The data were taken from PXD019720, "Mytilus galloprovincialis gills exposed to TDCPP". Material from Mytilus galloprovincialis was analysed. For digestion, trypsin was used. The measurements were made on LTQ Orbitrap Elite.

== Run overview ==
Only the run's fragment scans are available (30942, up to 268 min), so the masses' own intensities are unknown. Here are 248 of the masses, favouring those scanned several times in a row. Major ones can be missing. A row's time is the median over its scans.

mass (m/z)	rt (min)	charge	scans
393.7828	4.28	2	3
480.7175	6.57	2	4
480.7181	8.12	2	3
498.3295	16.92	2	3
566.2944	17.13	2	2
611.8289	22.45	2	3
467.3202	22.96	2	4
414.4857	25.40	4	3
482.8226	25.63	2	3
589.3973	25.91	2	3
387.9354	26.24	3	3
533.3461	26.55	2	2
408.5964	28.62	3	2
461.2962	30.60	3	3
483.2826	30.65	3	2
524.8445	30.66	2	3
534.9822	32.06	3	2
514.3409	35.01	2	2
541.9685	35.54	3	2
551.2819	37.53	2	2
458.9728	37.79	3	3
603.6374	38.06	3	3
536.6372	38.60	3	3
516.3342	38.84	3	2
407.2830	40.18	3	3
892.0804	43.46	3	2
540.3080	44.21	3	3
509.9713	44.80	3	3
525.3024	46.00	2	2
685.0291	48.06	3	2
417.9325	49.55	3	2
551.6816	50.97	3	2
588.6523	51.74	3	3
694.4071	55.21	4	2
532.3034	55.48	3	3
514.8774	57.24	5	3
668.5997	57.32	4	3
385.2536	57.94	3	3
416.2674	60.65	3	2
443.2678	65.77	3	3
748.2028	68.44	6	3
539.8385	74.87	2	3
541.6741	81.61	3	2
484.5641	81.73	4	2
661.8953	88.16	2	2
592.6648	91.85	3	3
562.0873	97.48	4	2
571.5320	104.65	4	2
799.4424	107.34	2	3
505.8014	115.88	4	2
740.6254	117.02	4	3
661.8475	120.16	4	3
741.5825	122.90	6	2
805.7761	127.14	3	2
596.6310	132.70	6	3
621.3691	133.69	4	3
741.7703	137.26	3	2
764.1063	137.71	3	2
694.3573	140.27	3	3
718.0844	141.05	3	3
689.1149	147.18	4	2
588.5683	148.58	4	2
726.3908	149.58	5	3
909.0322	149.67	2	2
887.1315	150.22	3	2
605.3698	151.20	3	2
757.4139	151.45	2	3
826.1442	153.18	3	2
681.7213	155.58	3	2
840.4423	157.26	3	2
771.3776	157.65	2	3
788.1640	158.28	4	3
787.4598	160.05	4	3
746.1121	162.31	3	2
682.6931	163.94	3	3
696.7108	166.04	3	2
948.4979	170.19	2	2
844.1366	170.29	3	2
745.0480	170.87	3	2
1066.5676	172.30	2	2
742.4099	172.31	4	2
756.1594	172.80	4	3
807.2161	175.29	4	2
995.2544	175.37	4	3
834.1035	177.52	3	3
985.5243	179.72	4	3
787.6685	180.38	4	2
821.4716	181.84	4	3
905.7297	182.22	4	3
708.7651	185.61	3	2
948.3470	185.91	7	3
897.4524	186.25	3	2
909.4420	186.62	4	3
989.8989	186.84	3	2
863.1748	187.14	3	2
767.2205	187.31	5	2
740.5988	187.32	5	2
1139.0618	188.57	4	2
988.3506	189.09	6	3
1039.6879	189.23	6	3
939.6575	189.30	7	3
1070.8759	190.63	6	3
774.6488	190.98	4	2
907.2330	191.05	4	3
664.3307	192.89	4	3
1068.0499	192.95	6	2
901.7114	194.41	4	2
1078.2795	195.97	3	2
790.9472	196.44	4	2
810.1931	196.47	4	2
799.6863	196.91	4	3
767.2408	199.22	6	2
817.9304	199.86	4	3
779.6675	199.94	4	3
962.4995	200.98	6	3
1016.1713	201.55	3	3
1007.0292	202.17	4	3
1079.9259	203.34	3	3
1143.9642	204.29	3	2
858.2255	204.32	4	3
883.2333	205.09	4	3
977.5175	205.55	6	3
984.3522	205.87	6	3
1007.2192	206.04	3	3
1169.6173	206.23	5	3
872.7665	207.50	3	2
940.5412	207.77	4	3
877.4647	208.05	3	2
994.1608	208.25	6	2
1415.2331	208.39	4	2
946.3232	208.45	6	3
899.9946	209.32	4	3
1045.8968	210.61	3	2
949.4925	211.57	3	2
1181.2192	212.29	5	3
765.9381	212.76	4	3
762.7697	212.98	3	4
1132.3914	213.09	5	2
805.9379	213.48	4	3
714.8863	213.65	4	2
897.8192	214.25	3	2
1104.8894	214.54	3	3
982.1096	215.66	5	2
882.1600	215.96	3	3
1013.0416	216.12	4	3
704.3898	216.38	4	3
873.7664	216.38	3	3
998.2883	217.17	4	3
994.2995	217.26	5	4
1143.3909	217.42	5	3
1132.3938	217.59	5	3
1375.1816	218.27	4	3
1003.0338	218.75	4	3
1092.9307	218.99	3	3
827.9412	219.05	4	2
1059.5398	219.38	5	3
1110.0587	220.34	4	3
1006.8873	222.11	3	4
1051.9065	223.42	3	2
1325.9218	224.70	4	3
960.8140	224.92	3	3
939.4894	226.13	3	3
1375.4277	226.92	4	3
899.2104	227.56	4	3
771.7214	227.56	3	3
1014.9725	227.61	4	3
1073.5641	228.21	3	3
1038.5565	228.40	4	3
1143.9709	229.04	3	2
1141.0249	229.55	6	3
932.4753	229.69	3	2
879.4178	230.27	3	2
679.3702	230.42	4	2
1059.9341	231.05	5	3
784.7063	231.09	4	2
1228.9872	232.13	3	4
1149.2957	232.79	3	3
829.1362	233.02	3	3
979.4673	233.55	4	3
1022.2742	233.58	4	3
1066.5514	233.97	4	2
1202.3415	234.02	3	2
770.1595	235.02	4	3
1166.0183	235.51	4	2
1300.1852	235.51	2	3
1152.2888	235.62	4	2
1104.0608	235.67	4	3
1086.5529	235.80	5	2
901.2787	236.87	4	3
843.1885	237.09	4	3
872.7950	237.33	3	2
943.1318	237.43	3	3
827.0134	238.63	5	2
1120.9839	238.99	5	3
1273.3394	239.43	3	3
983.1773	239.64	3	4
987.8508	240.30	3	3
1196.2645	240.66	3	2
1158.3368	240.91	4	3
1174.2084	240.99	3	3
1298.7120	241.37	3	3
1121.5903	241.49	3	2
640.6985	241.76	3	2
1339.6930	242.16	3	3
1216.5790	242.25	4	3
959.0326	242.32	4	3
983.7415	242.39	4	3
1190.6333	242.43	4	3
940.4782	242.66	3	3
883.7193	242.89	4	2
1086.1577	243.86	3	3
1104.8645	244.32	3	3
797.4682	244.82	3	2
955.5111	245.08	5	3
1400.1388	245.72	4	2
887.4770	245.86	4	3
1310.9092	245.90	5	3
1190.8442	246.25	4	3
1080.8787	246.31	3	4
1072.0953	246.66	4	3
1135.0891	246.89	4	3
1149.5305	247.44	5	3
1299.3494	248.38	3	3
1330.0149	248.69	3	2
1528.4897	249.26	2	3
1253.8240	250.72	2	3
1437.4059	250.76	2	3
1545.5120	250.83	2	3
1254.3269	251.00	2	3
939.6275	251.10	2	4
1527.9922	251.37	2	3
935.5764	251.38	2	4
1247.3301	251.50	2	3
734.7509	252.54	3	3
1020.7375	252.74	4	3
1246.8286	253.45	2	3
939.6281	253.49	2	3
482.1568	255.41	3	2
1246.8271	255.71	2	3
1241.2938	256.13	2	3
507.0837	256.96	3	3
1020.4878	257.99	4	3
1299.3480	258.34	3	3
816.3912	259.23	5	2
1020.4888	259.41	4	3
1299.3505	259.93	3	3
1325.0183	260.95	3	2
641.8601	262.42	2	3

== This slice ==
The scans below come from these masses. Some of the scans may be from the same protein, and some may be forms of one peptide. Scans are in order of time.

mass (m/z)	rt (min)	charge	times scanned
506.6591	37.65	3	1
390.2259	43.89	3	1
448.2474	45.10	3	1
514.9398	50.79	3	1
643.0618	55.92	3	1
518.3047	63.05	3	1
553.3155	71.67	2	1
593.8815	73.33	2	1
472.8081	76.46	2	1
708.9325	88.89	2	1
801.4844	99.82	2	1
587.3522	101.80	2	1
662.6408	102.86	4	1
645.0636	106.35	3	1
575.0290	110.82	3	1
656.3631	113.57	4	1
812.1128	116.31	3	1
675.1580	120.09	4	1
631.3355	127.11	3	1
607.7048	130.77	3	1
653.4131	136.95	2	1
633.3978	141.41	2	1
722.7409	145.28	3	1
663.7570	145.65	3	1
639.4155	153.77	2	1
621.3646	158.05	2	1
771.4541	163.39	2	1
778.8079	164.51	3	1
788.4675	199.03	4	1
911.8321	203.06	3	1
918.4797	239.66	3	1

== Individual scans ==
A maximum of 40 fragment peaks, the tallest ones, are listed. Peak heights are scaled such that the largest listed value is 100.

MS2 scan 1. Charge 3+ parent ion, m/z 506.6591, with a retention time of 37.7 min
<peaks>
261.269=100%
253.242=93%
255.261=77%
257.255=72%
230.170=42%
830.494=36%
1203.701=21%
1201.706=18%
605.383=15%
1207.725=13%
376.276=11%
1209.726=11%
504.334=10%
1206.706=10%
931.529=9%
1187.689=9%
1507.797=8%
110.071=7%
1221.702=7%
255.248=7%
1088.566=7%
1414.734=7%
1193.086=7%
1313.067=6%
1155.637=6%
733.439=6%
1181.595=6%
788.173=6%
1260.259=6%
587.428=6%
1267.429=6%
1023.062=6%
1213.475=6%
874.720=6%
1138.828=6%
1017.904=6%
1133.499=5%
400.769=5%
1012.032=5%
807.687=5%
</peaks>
Interpreted peaks: y1 +K(tmt) at 376.276 | y2 +Q at 504.334 | y3 +T at 605.383 | y4 +Q at 733.439 | y5 +P at 830.494 | b1 +(tmt)-K(tmt) at 587.428 | tag ion at 230.170
Sequence: (tmt)-K(tmt)TPQTQK(tmt) (prob. 0.90)

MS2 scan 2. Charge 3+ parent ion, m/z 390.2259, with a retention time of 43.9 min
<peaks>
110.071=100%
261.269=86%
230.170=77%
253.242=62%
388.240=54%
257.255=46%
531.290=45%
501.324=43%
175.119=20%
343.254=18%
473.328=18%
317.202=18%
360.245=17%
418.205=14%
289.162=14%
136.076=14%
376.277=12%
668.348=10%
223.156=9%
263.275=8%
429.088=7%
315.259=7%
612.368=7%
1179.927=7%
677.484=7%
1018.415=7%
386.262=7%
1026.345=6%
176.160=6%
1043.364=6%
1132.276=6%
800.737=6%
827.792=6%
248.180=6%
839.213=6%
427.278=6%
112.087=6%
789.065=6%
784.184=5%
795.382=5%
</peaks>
Interpreted peaks: y1 +R at 175.119 | y2 +N at 289.162 | y3 +E at 418.205 | y4 +L at 531.290 | y5 +H at 668.348 | b1 +(tmt)-S at 317.202 | b2 +A at 388.240 | b3 +L at 501.324 | a2 at 360.245 | a3 at 473.328 | H immonium at 110.071 | R-NH3 immonium at 112.087 | tag ion at 230.170
Sequence: (tmt)-SALHLENR (prob. 0.99)

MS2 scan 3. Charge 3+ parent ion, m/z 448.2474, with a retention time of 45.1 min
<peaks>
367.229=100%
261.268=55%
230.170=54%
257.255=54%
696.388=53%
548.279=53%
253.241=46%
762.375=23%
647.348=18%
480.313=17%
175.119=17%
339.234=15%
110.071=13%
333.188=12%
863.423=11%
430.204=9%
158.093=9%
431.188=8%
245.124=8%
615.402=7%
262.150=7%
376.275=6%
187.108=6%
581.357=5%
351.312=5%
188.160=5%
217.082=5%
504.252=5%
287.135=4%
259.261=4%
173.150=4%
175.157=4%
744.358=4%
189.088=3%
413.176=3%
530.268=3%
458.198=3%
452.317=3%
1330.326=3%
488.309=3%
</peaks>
Interpreted peaks: y1 +R at 175.119 | y2 +S at 262.150 | y3 +A at 333.188 | y5 +TN at 548.279 | y6 +V at 647.348 | y7 +D at 762.375 | y8 +T at 863.423 | b1 +(tmt)-H at 367.229 | b2 +I at 480.313 | b3 +T at 581.357 | b4 +D at 696.388 | y1-NH3 at 158.093 | y2-NH3 at 245.124 | y4-NH3 at 430.204 | y5-H2O at 530.268 | y7-H2O at 744.358 | a1 at 339.234 | a2 at 452.317 | internal TD-CO at 189.088 | internal TD at 217.082 | internal TNA at 287.135 | H immonium at 110.071 | tag ion at 230.170
Sequence: (tmt)-HITDVTNASR (prob. 0.99)

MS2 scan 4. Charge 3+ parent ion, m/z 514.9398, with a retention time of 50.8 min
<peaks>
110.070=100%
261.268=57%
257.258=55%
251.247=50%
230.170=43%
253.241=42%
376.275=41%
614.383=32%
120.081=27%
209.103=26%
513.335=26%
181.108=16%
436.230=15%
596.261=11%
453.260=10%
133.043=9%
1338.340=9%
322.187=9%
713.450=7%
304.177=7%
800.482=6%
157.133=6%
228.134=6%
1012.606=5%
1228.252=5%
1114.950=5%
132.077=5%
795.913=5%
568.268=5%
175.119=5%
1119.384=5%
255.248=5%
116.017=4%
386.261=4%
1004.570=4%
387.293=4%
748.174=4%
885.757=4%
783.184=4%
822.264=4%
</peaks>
Interpreted peaks: y1 +K(tmt) at 376.275 | y2 +H at 513.335 | y3 +T at 614.383 | y4 +V at 713.450 | y5 +S at 800.482 | b2 +HA at 209.103 | b3 +L at 322.187 | b4 +N at 436.230 | b5 +C(cam) at 596.261 | b3-H2O at 304.177 | a2 at 181.108 | a5 at 568.268 | internal LN at 228.134 | H immonium at 110.070 | F immonium at 120.081 | C(cam) immonium at 133.043 | tag ion at 230.170
Sequence: HALNC(cam)FSVTHK(tmt) (prob. 0.99)

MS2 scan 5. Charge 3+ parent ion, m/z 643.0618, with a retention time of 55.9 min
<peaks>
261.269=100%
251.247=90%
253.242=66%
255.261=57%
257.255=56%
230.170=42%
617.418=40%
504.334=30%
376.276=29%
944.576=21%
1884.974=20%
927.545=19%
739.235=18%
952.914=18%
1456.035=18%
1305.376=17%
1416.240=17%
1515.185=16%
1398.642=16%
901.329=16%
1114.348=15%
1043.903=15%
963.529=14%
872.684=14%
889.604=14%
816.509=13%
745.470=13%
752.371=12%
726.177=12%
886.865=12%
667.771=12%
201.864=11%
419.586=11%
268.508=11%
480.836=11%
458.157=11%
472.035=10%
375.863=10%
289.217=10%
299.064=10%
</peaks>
Interpreted peaks: y1 +K(tmt) at 376.276 | y2 +Q at 504.334 | y3 +I at 617.418 | y4 +Q at 745.470 | y5 +A at 816.509 | y6 +Q at 944.576 | y6-NH3 at 927.545 | tag ion at 230.170
Sequence: (tmt)-K(tmt)GQPNQAQIQK(tmt) (prob. 0.95)

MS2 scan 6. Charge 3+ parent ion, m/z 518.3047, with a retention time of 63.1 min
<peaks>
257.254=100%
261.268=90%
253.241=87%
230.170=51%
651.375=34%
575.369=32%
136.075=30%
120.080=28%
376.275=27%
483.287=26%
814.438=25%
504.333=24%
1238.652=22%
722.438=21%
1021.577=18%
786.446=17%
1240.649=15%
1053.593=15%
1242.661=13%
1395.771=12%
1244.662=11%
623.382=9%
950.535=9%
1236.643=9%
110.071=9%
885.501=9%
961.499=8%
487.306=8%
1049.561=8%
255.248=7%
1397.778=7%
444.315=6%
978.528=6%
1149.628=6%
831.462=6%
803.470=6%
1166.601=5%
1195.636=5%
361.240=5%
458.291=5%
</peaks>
Interpreted peaks: y1 +K(tmt) at 376.275 | y2 +Q at 504.333 | y3 +A at 575.369 | y4 +F at 722.438 | y5 +Y at 885.501 | y7 +PA at 1053.593 | b5 at 831.462 | b6 +F at 978.528 | b7 +A at 1049.561 | y2-NH3 at 487.306 | b2-NH3 at 483.287 | b4-NH3 at 651.375 | b5-NH3 at 814.438 | b6-NH3 at 961.499 | a5 at 803.470 | a6 at 950.535 | a7 at 1021.577 | F immonium at 120.080 | Y immonium at 136.075 | tag ion at 230.170
Sequence: (tmt)-NRPAYFAQK(tmt) (prob. 0.99)

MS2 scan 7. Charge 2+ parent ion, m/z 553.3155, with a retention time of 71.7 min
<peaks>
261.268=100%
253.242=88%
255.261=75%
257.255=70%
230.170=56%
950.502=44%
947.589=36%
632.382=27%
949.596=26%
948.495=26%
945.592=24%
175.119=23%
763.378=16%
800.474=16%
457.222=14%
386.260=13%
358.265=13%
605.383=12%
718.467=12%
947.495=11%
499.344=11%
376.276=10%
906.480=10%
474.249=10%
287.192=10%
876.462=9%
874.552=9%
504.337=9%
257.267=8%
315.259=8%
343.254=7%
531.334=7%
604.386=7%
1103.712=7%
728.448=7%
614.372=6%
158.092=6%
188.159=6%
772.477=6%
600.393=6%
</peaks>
Interpreted peaks: y1 +R at 175.119 | y4 +PAM at 474.249 | y7 +TST at 763.378 | b1 +(tmt)-L at 343.254 | b3 +TS at 531.334 | b4 +T at 632.382 | b6 +PA at 800.474 | y1-NH3 at 158.092 | y4-NH3 at 457.222 | b4-H2O at 614.372 | a1 at 315.259 | a4 at 604.386 | a6 at 772.477 | tag ion at 230.170
Sequence: (tmt)-LTSTPAMR (prob. 0.99)

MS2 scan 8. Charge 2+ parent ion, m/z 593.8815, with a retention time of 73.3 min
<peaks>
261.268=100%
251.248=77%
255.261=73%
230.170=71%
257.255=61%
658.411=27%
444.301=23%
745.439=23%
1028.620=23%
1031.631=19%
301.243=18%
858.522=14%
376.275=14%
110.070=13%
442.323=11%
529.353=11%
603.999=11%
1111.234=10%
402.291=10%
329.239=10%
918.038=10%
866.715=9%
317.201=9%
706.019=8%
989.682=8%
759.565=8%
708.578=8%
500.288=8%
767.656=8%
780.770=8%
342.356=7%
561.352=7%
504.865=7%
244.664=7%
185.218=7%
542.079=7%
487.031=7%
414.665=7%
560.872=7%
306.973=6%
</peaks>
Interpreted peaks: y1 +K(tmt) at 376.275 | y3 +GQ at 561.352 | y4 +P at 658.411 | y5 +S at 745.439 | y6 +I at 858.522 | b1 +(tmt)-V at 329.239 | b2 +I at 442.323 | b3 +S at 529.353 | a1 at 301.243 | tag ion at 230.170
Sequence: (tmt)-VISPGQK(tmt) (prob. 0.98)

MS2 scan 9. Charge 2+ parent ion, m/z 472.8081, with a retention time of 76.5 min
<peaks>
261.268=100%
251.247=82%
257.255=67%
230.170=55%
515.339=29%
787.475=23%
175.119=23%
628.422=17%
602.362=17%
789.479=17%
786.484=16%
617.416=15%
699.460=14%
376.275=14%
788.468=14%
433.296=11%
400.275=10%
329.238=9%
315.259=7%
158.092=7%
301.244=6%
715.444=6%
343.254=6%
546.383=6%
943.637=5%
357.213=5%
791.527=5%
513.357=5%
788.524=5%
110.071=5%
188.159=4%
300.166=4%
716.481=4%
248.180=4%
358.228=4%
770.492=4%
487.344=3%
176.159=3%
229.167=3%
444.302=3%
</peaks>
Interpreted peaks: y1 +R at 175.119 | y6 at 602.362 | b1 +(tmt)-I at 343.254 | b2 +T at 444.302 | b3 +A at 515.339 | b4 +I at 628.422 | b5 +A at 699.460 | b6 +A at 770.492 | y1-NH3 at 158.092 | y3-NH3 at 300.166 | a1 at 315.259 | a3 at 487.344 | internal TAIA at 357.213 | tag ion at 230.170
Sequence: (tmt)-ITAIAAR (prob. 0.85)

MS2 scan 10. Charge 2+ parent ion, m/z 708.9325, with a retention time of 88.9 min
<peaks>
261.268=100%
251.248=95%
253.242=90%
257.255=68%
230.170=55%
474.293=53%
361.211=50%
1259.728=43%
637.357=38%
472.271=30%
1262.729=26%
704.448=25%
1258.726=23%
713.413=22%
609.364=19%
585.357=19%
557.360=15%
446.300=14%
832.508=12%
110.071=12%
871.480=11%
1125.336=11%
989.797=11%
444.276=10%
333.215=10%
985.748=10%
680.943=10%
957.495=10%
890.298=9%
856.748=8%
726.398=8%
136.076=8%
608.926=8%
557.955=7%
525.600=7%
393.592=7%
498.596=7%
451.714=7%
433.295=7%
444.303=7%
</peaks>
Interpreted peaks: y2 +GK(tmt) at 433.295 | y5 +ASL at 704.448 | y6 +Q at 832.508 | b3 +(tmt)-GGQ at 472.271 | b4 +I at 585.357 | b5 +Q at 713.413 | b7 +AS at 871.480 | a3 at 444.276 | a4 at 557.360 | tag ion at 230.170
Sequence: (tmt)-GGQIQASLGK(tmt) (prob. 0.90)

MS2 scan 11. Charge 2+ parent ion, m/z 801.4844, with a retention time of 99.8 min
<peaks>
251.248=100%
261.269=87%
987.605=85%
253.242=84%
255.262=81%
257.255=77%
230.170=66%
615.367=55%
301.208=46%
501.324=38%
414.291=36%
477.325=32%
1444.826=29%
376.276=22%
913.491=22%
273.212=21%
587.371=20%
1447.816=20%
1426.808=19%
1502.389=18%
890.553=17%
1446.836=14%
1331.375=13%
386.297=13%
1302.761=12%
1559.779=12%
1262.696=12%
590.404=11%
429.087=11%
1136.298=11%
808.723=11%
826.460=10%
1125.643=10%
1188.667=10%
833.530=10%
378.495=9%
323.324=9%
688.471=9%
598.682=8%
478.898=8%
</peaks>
Interpreted peaks: y1 +K(tmt) at 376.276 | y2 +T at 477.325 | y3 +I at 590.404 | y6 +GSV at 833.530 | y7 +G at 890.553 | y8 +P at 987.605 | b1 +(tmt)-A at 301.208 | b2 +I at 414.291 | b3 +S at 501.324 | b4 +N at 615.367 | b7 +PGG at 826.460 | b8 +S at 913.491 | b10 +VI at 1125.643 | a1 at 273.212 | a2 at 386.297 | a4 at 587.371 | tag ion at 230.170
Sequence: (tmt)-AISNPGGSVITK(tmt) (prob. 0.99)

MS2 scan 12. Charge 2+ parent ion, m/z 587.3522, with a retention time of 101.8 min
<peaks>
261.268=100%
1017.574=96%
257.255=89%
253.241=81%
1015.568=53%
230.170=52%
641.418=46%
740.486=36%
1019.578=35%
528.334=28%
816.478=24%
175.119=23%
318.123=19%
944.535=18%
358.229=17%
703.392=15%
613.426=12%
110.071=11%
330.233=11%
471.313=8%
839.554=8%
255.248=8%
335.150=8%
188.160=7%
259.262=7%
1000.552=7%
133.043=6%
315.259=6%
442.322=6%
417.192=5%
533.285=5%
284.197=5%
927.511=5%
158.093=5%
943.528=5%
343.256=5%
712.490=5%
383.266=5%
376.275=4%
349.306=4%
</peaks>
Interpreted peaks: y1 +R at 175.119 | y2 +C(cam) at 335.150 | y4 +VV at 533.285 | y6 +GL at 703.392 | y7 +L at 816.478 | b1 +(tmt)-Q at 358.229 | b2 +L at 471.313 | b3 +G at 528.334 | b4 +L at 641.418 | b5 +V at 740.486 | b6 +V at 839.554 | y1-NH3 at 158.093 | y2-NH3 at 318.123 | y3-NH3 at 417.192 | a1 at 330.233 | a4 at 613.426 | a5 at 712.490 | internal LGL at 284.197 | internal LGLV at 383.266 | C(cam) immonium at 133.043 | tag ion at 230.170
Sequence: (tmt)-QLGLVVC(cam)R (prob. 0.99)

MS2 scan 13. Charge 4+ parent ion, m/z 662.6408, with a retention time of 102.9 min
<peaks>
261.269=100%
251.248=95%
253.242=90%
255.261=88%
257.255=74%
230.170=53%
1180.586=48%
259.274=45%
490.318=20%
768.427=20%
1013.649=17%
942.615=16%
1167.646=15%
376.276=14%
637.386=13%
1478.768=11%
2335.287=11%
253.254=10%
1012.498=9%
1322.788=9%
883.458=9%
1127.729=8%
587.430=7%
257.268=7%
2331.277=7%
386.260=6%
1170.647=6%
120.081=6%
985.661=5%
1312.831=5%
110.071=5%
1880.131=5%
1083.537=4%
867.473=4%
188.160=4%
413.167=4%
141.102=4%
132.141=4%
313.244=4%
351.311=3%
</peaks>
Interpreted peaks: y1 +K(tmt) at 376.276 | y2 +N at 490.318 | y3 +F at 637.386 | y4 +M at 768.427 | y5 +D at 883.458 | y6 +E at 1012.498 | y7 +A at 1083.537 | y8 +P at 1180.586 | b1 +(tmt)-K(tmt) at 587.430 | b4 +IQN at 942.615 | b5 +A at 1013.649 | b11 at 1880.131 | a5 at 985.661 | internal PAED at 413.167 | internal PK(tmt)PAED at 867.473 | F immonium at 120.081 | tag ion at 230.170
Sequence: (tmt)-K(tmt)IQNAPK(tmt)PAEDMFNK(tmt) (prob. 0.99)

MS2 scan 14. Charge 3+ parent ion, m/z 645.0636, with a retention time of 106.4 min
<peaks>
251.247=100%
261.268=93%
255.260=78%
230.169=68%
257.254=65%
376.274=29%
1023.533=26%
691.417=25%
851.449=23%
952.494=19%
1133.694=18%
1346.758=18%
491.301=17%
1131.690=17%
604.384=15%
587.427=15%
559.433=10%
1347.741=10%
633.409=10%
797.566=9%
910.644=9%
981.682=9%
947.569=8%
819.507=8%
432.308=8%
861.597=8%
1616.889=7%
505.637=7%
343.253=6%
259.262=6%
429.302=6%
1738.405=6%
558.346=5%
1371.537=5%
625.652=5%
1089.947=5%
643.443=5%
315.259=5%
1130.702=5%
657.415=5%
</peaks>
Interpreted peaks: y1 +K(tmt) at 376.274 | y2 +D at 491.301 | y3 +L at 604.384 | y4 +S at 691.417 | y5 +C(cam) at 851.449 | y6 +T at 952.494 | y7 +A at 1023.533 | y10 +PLI at 1346.758 | b1 +(tmt)-K(tmt) at 587.427 | b3 +PL at 797.566 | b4 +I at 910.644 | b5 +A at 981.682 | a1 at 559.433 | tag ion at 230.169
Sequence: (tmt)-K(tmt)PLIATC(cam)SLDK(tmt) (prob. 0.99)

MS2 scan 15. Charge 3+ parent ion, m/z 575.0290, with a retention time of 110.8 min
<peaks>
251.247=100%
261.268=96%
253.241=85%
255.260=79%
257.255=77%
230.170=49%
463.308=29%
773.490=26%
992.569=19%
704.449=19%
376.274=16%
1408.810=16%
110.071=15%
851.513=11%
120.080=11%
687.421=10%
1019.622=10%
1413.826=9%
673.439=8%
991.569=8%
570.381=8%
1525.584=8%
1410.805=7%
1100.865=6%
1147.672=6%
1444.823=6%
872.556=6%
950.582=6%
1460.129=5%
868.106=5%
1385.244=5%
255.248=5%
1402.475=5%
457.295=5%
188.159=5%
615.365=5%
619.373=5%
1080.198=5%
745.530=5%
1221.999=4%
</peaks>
Interpreted peaks: y1 +K(tmt) at 376.274 | y2 +S at 463.308 | y4 +QL at 704.449 | y5 +F at 851.513 | y6 +V at 950.582 | b3 +(tmt)-K(tmt)AD at 773.490 | b4 +V at 872.556 | b5 +F at 1019.622 | b6 +Q at 1147.672 | y4-NH3 at 687.421 | F immonium at 120.080 | tag ion at 230.170
Sequence: (tmt)-K(tmt)ADVFQLSK(tmt) (prob. 0.99)

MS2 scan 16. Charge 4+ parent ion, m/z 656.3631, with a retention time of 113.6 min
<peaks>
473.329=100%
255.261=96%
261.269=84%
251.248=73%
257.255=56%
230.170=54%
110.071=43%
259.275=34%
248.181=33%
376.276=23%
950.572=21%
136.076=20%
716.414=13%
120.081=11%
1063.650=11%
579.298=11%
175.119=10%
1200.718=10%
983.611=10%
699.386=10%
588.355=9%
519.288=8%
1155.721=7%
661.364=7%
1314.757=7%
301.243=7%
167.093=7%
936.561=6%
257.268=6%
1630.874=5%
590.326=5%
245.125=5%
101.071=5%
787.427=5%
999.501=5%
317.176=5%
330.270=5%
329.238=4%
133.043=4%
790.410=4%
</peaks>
Interpreted peaks: y1 +K(tmt) at 376.276 | y2 +P at 473.329 | y3 +D at 588.355 | y4 +Q at 716.414 | b4 at 950.572 | b5 +L at 1063.650 | b6 +H at 1200.718 | b7 +N at 1314.757 | b9++ +C(cam)V at 787.427 | b10 +G at 1630.874 | y4-NH3 at 699.386 | Q immonium at 101.071 | H immonium at 110.071 | F immonium at 120.081 | C(cam) immonium at 133.043 | Y immonium at 136.076 | tag ion at 230.170
Sequence: (tmt)-FK(tmt)TDLHNC(cam)VGYIQDPK(tmt) (prob. 0.99)

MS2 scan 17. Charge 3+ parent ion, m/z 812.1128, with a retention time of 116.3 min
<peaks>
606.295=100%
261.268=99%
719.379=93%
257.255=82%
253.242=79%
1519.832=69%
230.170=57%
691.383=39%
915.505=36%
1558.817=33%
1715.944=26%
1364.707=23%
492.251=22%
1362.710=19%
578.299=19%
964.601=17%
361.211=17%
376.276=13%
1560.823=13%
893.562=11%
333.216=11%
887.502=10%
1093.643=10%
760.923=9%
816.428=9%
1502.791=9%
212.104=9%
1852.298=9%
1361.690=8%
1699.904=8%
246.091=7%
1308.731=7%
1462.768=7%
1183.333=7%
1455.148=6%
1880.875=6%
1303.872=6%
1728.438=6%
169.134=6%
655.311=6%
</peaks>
Interpreted peaks: y1 +K(tmt) at 376.276 | y3 +C(cam)K(tmt) at 893.562 | y4 +A at 964.601 | y5 +E at 1093.643 | y7 +SQ at 1308.731 | y9 +PN at 1519.832 | y11 +PV at 1715.944 | b1 +(tmt)-M at 361.211 | b2 +M at 492.251 | b3 +N at 606.295 | b4 +I at 719.379 | b5 +P at 816.428 | b6 +V at 915.505 | y9-NH3 at 1502.791 | a1 at 333.216 | a3 at 578.299 | a4 at 691.383 | a6 at 887.502 | internal PN at 212.104 | internal MN at 246.091 | tag ion at 230.170
Sequence: (tmt)-MMNIPVPNSQEAC(cam)K(tmt)K(tmt) (prob. 0.99)

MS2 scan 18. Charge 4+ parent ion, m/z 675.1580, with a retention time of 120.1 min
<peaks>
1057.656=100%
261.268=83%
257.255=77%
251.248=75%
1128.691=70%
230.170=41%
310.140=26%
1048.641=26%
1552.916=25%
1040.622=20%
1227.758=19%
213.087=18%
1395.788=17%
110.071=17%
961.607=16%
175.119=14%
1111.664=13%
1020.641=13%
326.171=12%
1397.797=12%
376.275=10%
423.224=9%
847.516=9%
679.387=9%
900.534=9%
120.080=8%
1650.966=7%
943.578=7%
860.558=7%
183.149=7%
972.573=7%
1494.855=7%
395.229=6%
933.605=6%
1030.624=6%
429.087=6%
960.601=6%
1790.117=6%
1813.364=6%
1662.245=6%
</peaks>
Interpreted peaks: y1 +R at 175.119 | y5 at 847.516 | y6 +L at 960.601 | y7 +P at 1057.656 | y8 +A at 1128.691 | y9 +V at 1227.758 | y12 +PDI at 1552.916 | b4 at 860.558 | b5 +T at 961.607 | b6 +S at 1048.641 | b9++ +PPD at 679.387 | y6-NH3 at 943.578 | y7-NH3 at 1040.622 | y8-NH3 at 1111.664 | b6-H2O at 1030.624 | a5 at 933.605 | a6 at 1020.641 | internal PD at 213.087 | internal PPD at 310.140 | internal PDI at 326.171 | internal PPDI at 423.224 | tag ion at 230.170
Sequence: (tmt)-K(tmt)VSSTSPPDIVAPLESVK(tmt)R (prob. 0.99)

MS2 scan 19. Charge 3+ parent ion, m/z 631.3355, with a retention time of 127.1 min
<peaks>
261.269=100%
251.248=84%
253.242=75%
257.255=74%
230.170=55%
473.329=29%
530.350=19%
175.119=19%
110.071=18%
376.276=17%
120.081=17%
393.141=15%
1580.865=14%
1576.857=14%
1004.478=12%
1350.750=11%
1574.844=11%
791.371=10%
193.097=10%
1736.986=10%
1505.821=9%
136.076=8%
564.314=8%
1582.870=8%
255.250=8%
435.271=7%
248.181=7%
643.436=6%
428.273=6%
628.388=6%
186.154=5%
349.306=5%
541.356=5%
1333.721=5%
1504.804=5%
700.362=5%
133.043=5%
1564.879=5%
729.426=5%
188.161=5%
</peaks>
Interpreted peaks: y1 +K(tmt) at 376.276 | y2 +P at 473.329 | b5 at 791.371 | b7 +VN at 1004.478 | C(cam) immonium at 133.043 | tag ion at 230.170
Sequence: (tmt)-WGGTC(cam)VNVGC(cam)VPK(tmt) (prob. 0.90)
Apparently also in the isolation window: (tmt)-PTISVNK(tmt)EELFR, charge 3, m/z 631.04; its peaks: y1 at 175.119 | b2 at 428.273 | y3 at 435.271 | b3 at 541.356 | y4 at 564.314 | b4 at 628.388 | y9 at 1350.750

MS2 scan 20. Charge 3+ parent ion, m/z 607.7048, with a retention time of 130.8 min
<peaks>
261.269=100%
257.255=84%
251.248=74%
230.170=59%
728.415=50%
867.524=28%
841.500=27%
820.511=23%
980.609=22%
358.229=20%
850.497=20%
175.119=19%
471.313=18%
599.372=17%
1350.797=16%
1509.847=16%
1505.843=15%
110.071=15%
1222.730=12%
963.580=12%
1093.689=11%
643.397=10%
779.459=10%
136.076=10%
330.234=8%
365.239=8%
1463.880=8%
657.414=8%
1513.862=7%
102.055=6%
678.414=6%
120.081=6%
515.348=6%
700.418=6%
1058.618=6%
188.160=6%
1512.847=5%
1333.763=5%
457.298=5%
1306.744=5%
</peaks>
Interpreted peaks: y1 +R at 175.119 | y5 at 867.524 | y6 +I at 980.609 | y7 +I at 1093.689 | y8 +E at 1222.730 | y9 +Q at 1350.797 | y10 +I at 1463.880 | b1 +(tmt)-Q at 358.229 | b2 +I at 471.313 | b3 +Q at 599.372 | b4 +E at 728.415 | b5 +I at 841.500 | y2-NH3 at 515.348 | y3-NH3 at 678.414 | y4-NH3 at 779.459 | y5-NH3 at 850.497 | y6-NH3 at 963.580 | y9-NH3 at 1333.763 | a1 at 330.234 | a4 at 700.418 | E immonium at 102.055 | Y immonium at 136.076 | tag ion at 230.170
Sequence: (tmt)-QIQEIIATYK(tmt)R (prob. 0.99)

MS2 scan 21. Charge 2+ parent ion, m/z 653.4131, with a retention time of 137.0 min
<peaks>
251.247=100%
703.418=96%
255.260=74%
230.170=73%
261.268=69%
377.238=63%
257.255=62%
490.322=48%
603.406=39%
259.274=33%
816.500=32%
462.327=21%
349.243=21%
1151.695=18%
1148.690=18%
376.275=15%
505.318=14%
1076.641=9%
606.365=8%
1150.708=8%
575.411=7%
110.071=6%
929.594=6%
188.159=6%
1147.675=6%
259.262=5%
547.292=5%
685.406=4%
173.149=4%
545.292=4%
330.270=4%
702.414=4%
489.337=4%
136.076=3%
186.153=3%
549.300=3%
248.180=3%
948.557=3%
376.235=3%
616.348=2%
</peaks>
Interpreted peaks: y1 +K(tmt) at 376.275 | y2 +E at 505.318 | y3 +T at 606.365 | y4 +P at 703.418 | y5 +L at 816.500 | b1 +(tmt)-F at 377.238 | b2 +I at 490.322 | b3 +L at 603.406 | y4-H2O at 685.406 | a1 at 349.243 | a2 at 462.327 | a3 at 575.411 | tag ion at 230.170
Sequence: (tmt)-FILPTEK(tmt) (prob. 0.99)

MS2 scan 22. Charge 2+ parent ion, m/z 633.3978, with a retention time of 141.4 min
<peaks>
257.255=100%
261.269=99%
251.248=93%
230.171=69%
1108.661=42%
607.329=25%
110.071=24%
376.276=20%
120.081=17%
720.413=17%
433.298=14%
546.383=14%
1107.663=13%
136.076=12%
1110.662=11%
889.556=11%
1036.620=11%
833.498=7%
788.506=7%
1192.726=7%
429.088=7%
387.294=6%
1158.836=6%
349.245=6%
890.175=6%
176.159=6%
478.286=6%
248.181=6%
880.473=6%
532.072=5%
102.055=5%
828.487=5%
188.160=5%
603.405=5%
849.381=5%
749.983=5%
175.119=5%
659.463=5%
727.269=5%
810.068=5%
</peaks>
Interpreted peaks: y1 +K(tmt) at 376.276 | y2 +G at 433.298 | y3 +I at 546.383 | y4 +L at 659.463 | y5 +E at 788.506 | y6 +T at 889.556 | b2 +(tmt)-FT at 478.286 | b3 +E at 607.329 | b4 +L at 720.413 | b5 +I at 833.498 | a1 at 349.245 | E immonium at 102.055 | F immonium at 120.081 | tag ion at 230.171
Sequence: (tmt)-FTELIGK(tmt) (prob. 0.99)

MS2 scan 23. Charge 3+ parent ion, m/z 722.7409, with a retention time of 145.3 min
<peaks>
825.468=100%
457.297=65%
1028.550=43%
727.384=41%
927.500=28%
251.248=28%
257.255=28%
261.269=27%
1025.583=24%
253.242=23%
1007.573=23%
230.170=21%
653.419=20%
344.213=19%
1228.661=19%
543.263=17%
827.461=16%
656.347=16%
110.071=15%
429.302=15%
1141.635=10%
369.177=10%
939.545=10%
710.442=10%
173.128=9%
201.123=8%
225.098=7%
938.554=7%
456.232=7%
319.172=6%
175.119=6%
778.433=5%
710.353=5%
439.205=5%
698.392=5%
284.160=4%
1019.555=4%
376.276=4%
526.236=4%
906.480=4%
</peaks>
Interpreted peaks: y1 +R at 175.119 | y3 +SG at 319.172 | y4 +H at 456.232 | y5 +S at 543.263 | y6 +L at 656.347 | y7 +A at 727.384 | y9 +TV at 927.500 | y10 +T at 1028.550 | y11 +L at 1141.635 | y12 +S at 1228.661 | b1 +(tmt)-N at 344.213 | b2 +I at 457.297 | b4 +PV at 653.419 | b5 +G at 710.442 | b6 +D at 825.468 | b7 +I at 938.554 | b8 +S at 1025.583 | y4-NH3 at 439.205 | y5-NH3 at 526.236 | y7-NH3 at 710.353 | b8-H2O at 1007.573 | a2 at 429.302 | internal IS-CO at 173.128 | internal IS at 201.123 | internal SH at 225.098 | internal PVGD at 369.177 | H immonium at 110.071 | tag ion at 230.170
Sequence: (tmt)-NIPVGDISLTTVALSHSGR (prob. 0.99)

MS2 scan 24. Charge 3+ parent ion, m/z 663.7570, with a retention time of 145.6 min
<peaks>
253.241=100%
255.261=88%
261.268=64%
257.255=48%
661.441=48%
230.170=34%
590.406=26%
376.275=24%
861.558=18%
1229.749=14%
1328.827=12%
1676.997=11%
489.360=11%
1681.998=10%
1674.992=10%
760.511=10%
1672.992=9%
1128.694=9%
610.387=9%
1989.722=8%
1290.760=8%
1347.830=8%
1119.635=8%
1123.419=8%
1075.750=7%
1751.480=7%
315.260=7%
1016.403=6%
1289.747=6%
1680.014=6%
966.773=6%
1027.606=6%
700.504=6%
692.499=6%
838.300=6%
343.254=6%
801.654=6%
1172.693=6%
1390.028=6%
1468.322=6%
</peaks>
Interpreted peaks: y1 +K(tmt) at 376.275 | y2 +L at 489.360 | y3 +T at 590.406 | y4 +A at 661.441 | y5 +V at 760.511 | y6 +T at 861.558 | y8 +EE at 1119.635 | y10 +GL at 1289.747 | b1 +(tmt)-I at 343.254 | b2 +K(tmt) at 700.504 | b6 at 1128.694 | b7 +T at 1229.749 | b8 +V at 1328.827 | a1 at 315.260 | tag ion at 230.170 | y10 M+1 at 1290.760
Sequence: (tmt)-IK(tmt)GLEETVATLK(tmt) (prob. 0.99)

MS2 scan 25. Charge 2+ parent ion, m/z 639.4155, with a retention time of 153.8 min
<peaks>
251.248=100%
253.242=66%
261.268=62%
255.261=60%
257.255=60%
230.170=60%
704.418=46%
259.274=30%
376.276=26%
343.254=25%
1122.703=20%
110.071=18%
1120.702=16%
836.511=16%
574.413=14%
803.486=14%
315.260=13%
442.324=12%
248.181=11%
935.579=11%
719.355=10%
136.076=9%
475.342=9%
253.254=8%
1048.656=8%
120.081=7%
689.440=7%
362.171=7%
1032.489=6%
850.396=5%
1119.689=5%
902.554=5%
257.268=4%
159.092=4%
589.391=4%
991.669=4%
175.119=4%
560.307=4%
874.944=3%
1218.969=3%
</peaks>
Interpreted peaks: y1 +K(tmt) at 376.276 | y2 +V at 475.342 | y3 +V at 574.413 | y4 +D at 689.440 | y5 +F at 836.511 | y6 +V at 935.579 | b1 +(tmt)-L at 343.254 | b2 +V at 442.324 | b3 +F at 589.391 | b4 +D at 704.418 | b5 +V at 803.486 | b6 +V at 902.554 | a1 at 315.260 | internal VFD at 362.171 | F immonium at 120.081 | tag ion at 230.170
Sequence: (tmt)-LVFDVVK(tmt) (prob. 0.99)

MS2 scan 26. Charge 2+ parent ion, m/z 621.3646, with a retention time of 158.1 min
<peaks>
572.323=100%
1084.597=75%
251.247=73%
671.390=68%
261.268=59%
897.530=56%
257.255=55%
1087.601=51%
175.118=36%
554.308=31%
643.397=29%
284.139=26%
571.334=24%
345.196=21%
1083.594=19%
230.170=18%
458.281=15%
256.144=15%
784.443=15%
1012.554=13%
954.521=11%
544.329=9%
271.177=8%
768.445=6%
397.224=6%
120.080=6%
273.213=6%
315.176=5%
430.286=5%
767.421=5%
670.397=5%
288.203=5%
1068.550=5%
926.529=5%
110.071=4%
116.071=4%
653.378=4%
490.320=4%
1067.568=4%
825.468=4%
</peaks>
Interpreted peaks: y1 +R at 175.118 | y2 +L at 288.203 | y4 +PW at 571.334 | y5 +V at 670.397 | y6 +N at 784.443 | y7 +L at 897.530 | b1 +(tmt)-D at 345.196 | b2 +L at 458.281 | b3 +N at 572.323 | b4 +V at 671.390 | b5 +P at 768.445 | b6 +W at 954.521 | y2-NH3 at 271.177 | y6-NH3 at 767.421 | b3-H2O at 554.308 | b4-H2O at 653.378 | a2 at 430.286 | a3 at 544.329 | a4 at 643.397 | a6 at 926.529 | internal PW-CO at 256.144 | internal PW at 284.139 | internal PWL at 397.224 | tag ion at 230.170
Sequence: (tmt)-DLNVPWLR (prob. 0.99)

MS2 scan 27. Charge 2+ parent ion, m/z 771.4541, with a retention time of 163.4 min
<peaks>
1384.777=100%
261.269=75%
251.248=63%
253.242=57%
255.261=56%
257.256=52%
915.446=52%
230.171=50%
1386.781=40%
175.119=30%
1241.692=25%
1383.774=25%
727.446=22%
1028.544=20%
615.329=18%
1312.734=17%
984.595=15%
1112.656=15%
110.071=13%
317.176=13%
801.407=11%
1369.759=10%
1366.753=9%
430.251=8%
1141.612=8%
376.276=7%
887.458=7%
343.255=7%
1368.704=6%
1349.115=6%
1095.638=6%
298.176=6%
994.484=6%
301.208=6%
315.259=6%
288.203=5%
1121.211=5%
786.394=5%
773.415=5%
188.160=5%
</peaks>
Interpreted peaks: y1 +R at 175.119 | y2 +L at 288.203 | y8 at 984.595 | y9 +Q at 1112.656 | y10 +E at 1241.692 | b1 +(tmt)-A at 301.208 | b2 +E at 430.251 | b4 +QG at 615.329 | b5 +W at 801.407 | b6 +N at 915.446 | b7 +I at 1028.544 | b8 +I at 1141.612 | y9-NH3 at 1095.638 | a5 at 773.415 | a6 at 887.458 | tag ion at 230.171
Sequence: (tmt)-AEQGWNIIILR (prob. 0.99)

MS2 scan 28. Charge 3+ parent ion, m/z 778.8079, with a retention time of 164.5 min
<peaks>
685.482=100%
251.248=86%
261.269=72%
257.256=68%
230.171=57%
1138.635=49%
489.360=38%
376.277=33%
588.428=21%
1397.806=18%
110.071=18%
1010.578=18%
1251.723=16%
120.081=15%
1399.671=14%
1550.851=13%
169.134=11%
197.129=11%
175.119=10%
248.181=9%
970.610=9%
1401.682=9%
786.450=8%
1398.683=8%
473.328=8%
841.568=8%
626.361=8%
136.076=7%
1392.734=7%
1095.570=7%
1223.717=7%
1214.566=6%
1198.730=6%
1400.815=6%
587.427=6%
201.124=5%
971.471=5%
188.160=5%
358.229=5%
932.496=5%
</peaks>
Interpreted peaks: y1 +K(tmt) at 376.277 | y2 +L at 489.360 | y3 +V at 588.428 | y4 +P at 685.482 | y6 +GV at 841.568 | y7 +E at 970.610 | b1 +(tmt)-K(tmt) at 587.427 | b4 +MYE at 1010.578 | b5 +Q at 1138.635 | b6 +L at 1251.723 | b6++ at 626.361 | b9 +IEG at 1550.851 | a6 at 1223.717 | internal VP-CO at 169.134 | internal VP at 197.129 | Y immonium at 136.076 | tag ion at 230.171
Sequence: (tmt)-K(tmt)MYEQLIEGVPVLK(tmt) (prob. 0.99)

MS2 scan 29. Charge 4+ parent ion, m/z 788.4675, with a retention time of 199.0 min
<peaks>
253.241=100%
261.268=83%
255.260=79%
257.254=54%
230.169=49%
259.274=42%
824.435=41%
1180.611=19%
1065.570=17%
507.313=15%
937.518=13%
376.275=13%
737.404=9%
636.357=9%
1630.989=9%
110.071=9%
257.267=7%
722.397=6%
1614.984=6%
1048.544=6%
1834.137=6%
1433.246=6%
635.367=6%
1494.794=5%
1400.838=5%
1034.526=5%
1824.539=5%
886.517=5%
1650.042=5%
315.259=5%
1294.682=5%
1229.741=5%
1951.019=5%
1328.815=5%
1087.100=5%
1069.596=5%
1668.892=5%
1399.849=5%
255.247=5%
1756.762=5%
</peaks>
Relative to scan 24, the neutral mass is about 1161.59 Da heavier. Recurring here: that scan's b7, b8 and y1.
Interpreted peaks: y1 +K(tmt) at 376.275 | y2 +M at 507.313 | y3 +E at 636.357 | y4 +T at 737.404 | y5 +S at 824.435 | y6 +L at 937.518 | y7 +Q at 1065.570 | y8 +D at 1180.611 | b7 at 1229.741 | b8 +V at 1328.815 | b9 +A at 1399.849 | y7-NH3 at 1048.544 | a1 at 315.259 | tag ion at 230.169
Sequence: (tmt)-IK(tmt)GLEETVATLK(tmt)DQLSTEMK(tmt) (prob. 0.99)

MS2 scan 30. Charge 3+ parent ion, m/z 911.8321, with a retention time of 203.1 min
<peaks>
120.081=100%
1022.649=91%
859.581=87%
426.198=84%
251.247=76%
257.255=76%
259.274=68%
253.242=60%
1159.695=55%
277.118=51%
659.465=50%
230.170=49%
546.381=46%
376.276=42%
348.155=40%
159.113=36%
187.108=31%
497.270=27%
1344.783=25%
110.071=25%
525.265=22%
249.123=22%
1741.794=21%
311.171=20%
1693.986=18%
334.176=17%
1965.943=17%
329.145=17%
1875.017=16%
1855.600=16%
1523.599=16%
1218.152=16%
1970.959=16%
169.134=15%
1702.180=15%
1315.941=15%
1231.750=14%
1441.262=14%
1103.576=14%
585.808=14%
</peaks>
Interpreted peaks: y1 +K(tmt) at 376.276 | y3 +GL at 546.381 | y4 +L at 659.465 | y6 +SI at 859.581 | y7 +Y at 1022.649 | y8 +H at 1159.695 | y10 +NA at 1344.783 | b2 +SV at 187.108 | b3 +F at 334.176 | a2 at 159.113 | internal FE-CO at 249.123 | internal FE at 277.118 | internal PVN at 311.171 | internal VND at 329.145 | internal FEA at 348.155 | internal PVND at 426.198 | internal PVNDV at 525.265 | H immonium at 110.071 | F immonium at 120.081 | tag ion at 230.170
Sequence: SVFEAAFPVNDVINAHYSILGLK(tmt) (prob. 0.90)

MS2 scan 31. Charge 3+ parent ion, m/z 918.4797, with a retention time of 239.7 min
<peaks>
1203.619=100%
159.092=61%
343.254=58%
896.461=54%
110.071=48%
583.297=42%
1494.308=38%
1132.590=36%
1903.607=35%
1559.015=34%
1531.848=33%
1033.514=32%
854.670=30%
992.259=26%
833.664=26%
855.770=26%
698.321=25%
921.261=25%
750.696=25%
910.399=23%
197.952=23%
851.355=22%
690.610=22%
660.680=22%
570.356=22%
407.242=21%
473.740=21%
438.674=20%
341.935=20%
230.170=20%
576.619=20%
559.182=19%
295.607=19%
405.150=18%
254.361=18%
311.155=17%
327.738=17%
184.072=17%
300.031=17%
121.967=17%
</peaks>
Interpreted peaks: y4 at 583.297 | y5 +D at 698.321 | y7 +VV at 896.461 | y8 +H at 1033.514 | y9 +V at 1132.590 | y10 +A at 1203.619 | b1 +(tmt)-L at 343.254 | internal AVHV at 407.242 | H immonium at 110.071 | W immonium at 159.092 | tag ion at 230.170
Sequence: (tmt)-LPPQEDLNDWIAVHVVDFFNR (prob. 0.90)

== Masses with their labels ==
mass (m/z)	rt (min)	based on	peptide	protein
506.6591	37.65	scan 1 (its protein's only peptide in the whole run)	(tmt)-K(tmt)TPQTQK(tmt)	TFIIS N-terminal domain-containing protein (A0A8B6EA61) (rests on one peptide)
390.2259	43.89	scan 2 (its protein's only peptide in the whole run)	(tmt)-SALHLENR	Regulator of nonsense transcripts 2 (A0A8B6GDM1) (rests on one peptide)
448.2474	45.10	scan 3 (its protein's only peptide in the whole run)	(tmt)-HITDVTNASR	Probable glycerol kinase (A0A8B6GWM4) (rests on one peptide)
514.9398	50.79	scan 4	HALNC(cam)FSVTHK(tmt)	Uncharacterized protein (A0A8B6GLU9)
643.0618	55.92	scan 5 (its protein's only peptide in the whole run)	(tmt)-K(tmt)GQPNQAQIQK(tmt)	Protein SSXT (A0A8B6ES40) (rests on one peptide)
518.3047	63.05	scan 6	(tmt)-NRPAYFAQK(tmt)	Annexin (A0A8B6CAA6)
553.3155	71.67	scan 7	(tmt)-LTSTPAMR	Rootletin (A0A8B6DSH5)
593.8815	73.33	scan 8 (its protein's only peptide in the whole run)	(tmt)-VISPGQK(tmt)	Tubulin epsilon and delta complex protein 1 domain-containing protein (A0A8B6FS80) (rests on one peptide)
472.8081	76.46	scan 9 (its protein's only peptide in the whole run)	(tmt)-ITAIAAR	Trans-1,2-dihydrobenzene-1,2-diol dehydrogenase (A0A8B6GTY8) (rests on one peptide)
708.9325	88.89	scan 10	(tmt)-GGQIQASLGK(tmt)	Uncharacterized protein (A0A8B6GLU9)
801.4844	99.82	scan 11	(tmt)-AISNPGGSVITK(tmt)	Transglutaminase-like domain-containing protein (A0A8B6EUR9)
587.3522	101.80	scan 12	(tmt)-QLGLVVC(cam)R	U6 snRNA-associated Sm-like protein LSm7 (A0A8B6HPS3)
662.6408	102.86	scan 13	(tmt)-K(tmt)IQNAPK(tmt)PAEDMFNK(tmt)	Sperm microtubule inner protein 1 C-terminal domain-containing protein (A0A8B6G6D6)
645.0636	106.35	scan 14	(tmt)-K(tmt)PLIATC(cam)SLDK(tmt)	EML-like second beta-propeller domain-containing protein (A0A8B6GWZ7)
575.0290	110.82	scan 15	(tmt)-K(tmt)ADVFQLSK(tmt)	Transglutaminase-like domain-containing protein (A0A8B6EUR9)
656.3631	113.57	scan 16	(tmt)-FK(tmt)TDLHNC(cam)VGYIQDPK(tmt)	EML-like second beta-propeller domain-containing protein (A0A8B6GWZ7)
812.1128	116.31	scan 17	(tmt)-MMNIPVPNSQEAC(cam)K(tmt)K(tmt)	Dolichyl-diphosphooligosaccharide--protein glycosyltransferase subunit 2 (A0A8B6DX16)
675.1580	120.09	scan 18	(tmt)-K(tmt)VSSTSPPDIVAPLESVK(tmt)R	Rho guanine nucleotide exchange factor 11 (A0A8B6DSP0)
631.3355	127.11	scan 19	(tmt)-WGGTC(cam)VNVGC(cam)VPK(tmt)	Glutathione reductase (A0A8B6DU33)
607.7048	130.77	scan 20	(tmt)-QIQEIIATYK(tmt)R	a variant or close relative of Annexin (A0A8B6CAA6)
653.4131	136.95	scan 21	(tmt)-FILPTEK(tmt)	EML-like second beta-propeller domain-containing protein (A0A8B6GWZ7)
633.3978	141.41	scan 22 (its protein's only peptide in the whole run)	(tmt)-FTELIGK(tmt)	Steroid 21-hydroxylase (A0A8B6EB42) (rests on one peptide)
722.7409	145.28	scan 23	(tmt)-NIPVGDISLTTVALSHSGR	EML-like second beta-propeller domain-containing protein (A0A8B6GWZ7)
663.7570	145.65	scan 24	(tmt)-IK(tmt)GLEETVATLK(tmt)	Rootletin (A0A8B6DSH5)
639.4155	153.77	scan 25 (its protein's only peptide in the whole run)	(tmt)-LVFDVVK(tmt)	C1q domain-containing protein (A0A8B6D689) (rests on one peptide)
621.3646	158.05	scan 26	(tmt)-DLNVPWLR	ATP-binding cassette, subfamily B (MDR/TAP), member 1 (A0A8B6DW57)
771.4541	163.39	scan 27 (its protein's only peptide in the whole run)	(tmt)-AEQGWNIIILR	UDP-N-acetylglucosamine 4-epimerase (A0A8B6EYD6) (rests on one peptide)
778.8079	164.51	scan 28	(tmt)-K(tmt)MYEQLIEGVPVLK(tmt)	cAMP-dependent protein kinase type II regulatory subunit (A0A8B6D8K5)
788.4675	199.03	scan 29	(tmt)-IK(tmt)GLEETVATLK(tmt)DQLSTEMK(tmt)	Rootletin (A0A8B6DSH5)
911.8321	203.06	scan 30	SVFEAAFPVNDVINAHYSILGLK(tmt)	Dolichyl-diphosphooligosaccharide--protein glycosyltransferase subunit 2 (A0A8B6DX16)
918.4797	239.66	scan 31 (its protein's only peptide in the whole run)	(tmt)-LPPQEDLNDWIAVHVVDFFNR	MOB kinase activator 3B (A0A8B6H2G6) (rests on one peptide)

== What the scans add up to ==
- Scans 4 and 10: 2 peptides of Uncharacterized protein (MGAL_10B066915, A0A8B6GLU9). These scans cover residues 75-84 and 279-289 of its 369 residues.
- Scans 6 and 20: 2 peptides of Annexin (MGAL_10B077544, A0A8B6CAA6) or of its close relatives.
- Scans 7, 24 and 29: 3 peptides of Rootletin (MGAL_10B045041, A0A8B6DSH5). These scans cover residues 82-101 and 180-187 of its 201 residues.
- Scans 11 and 15: 2 peptides of Transglutaminase-like domain-containing protein (MGAL_10B060669, A0A8B6EUR9). These scans cover residues 63-71 and 553-564 of its 1035 residues.
- Scans 14, 16, 21 and 23: 4 peptides of EML-like second beta-propeller domain-containing protein (MGAL_10B092170B, A0A8B6GWZ7). These scans cover residues 108-114, 432-442, 620-638 and 1089-1104 of its 1274 residues.
- Scans 17 and 30: 2 peptides of Dolichyl-diphosphooligosaccharide--protein glycosyltransferase subunit 2 (MGAL_10B046486, A0A8B6DX16). These scans cover residues 36-73 of its 652 residues.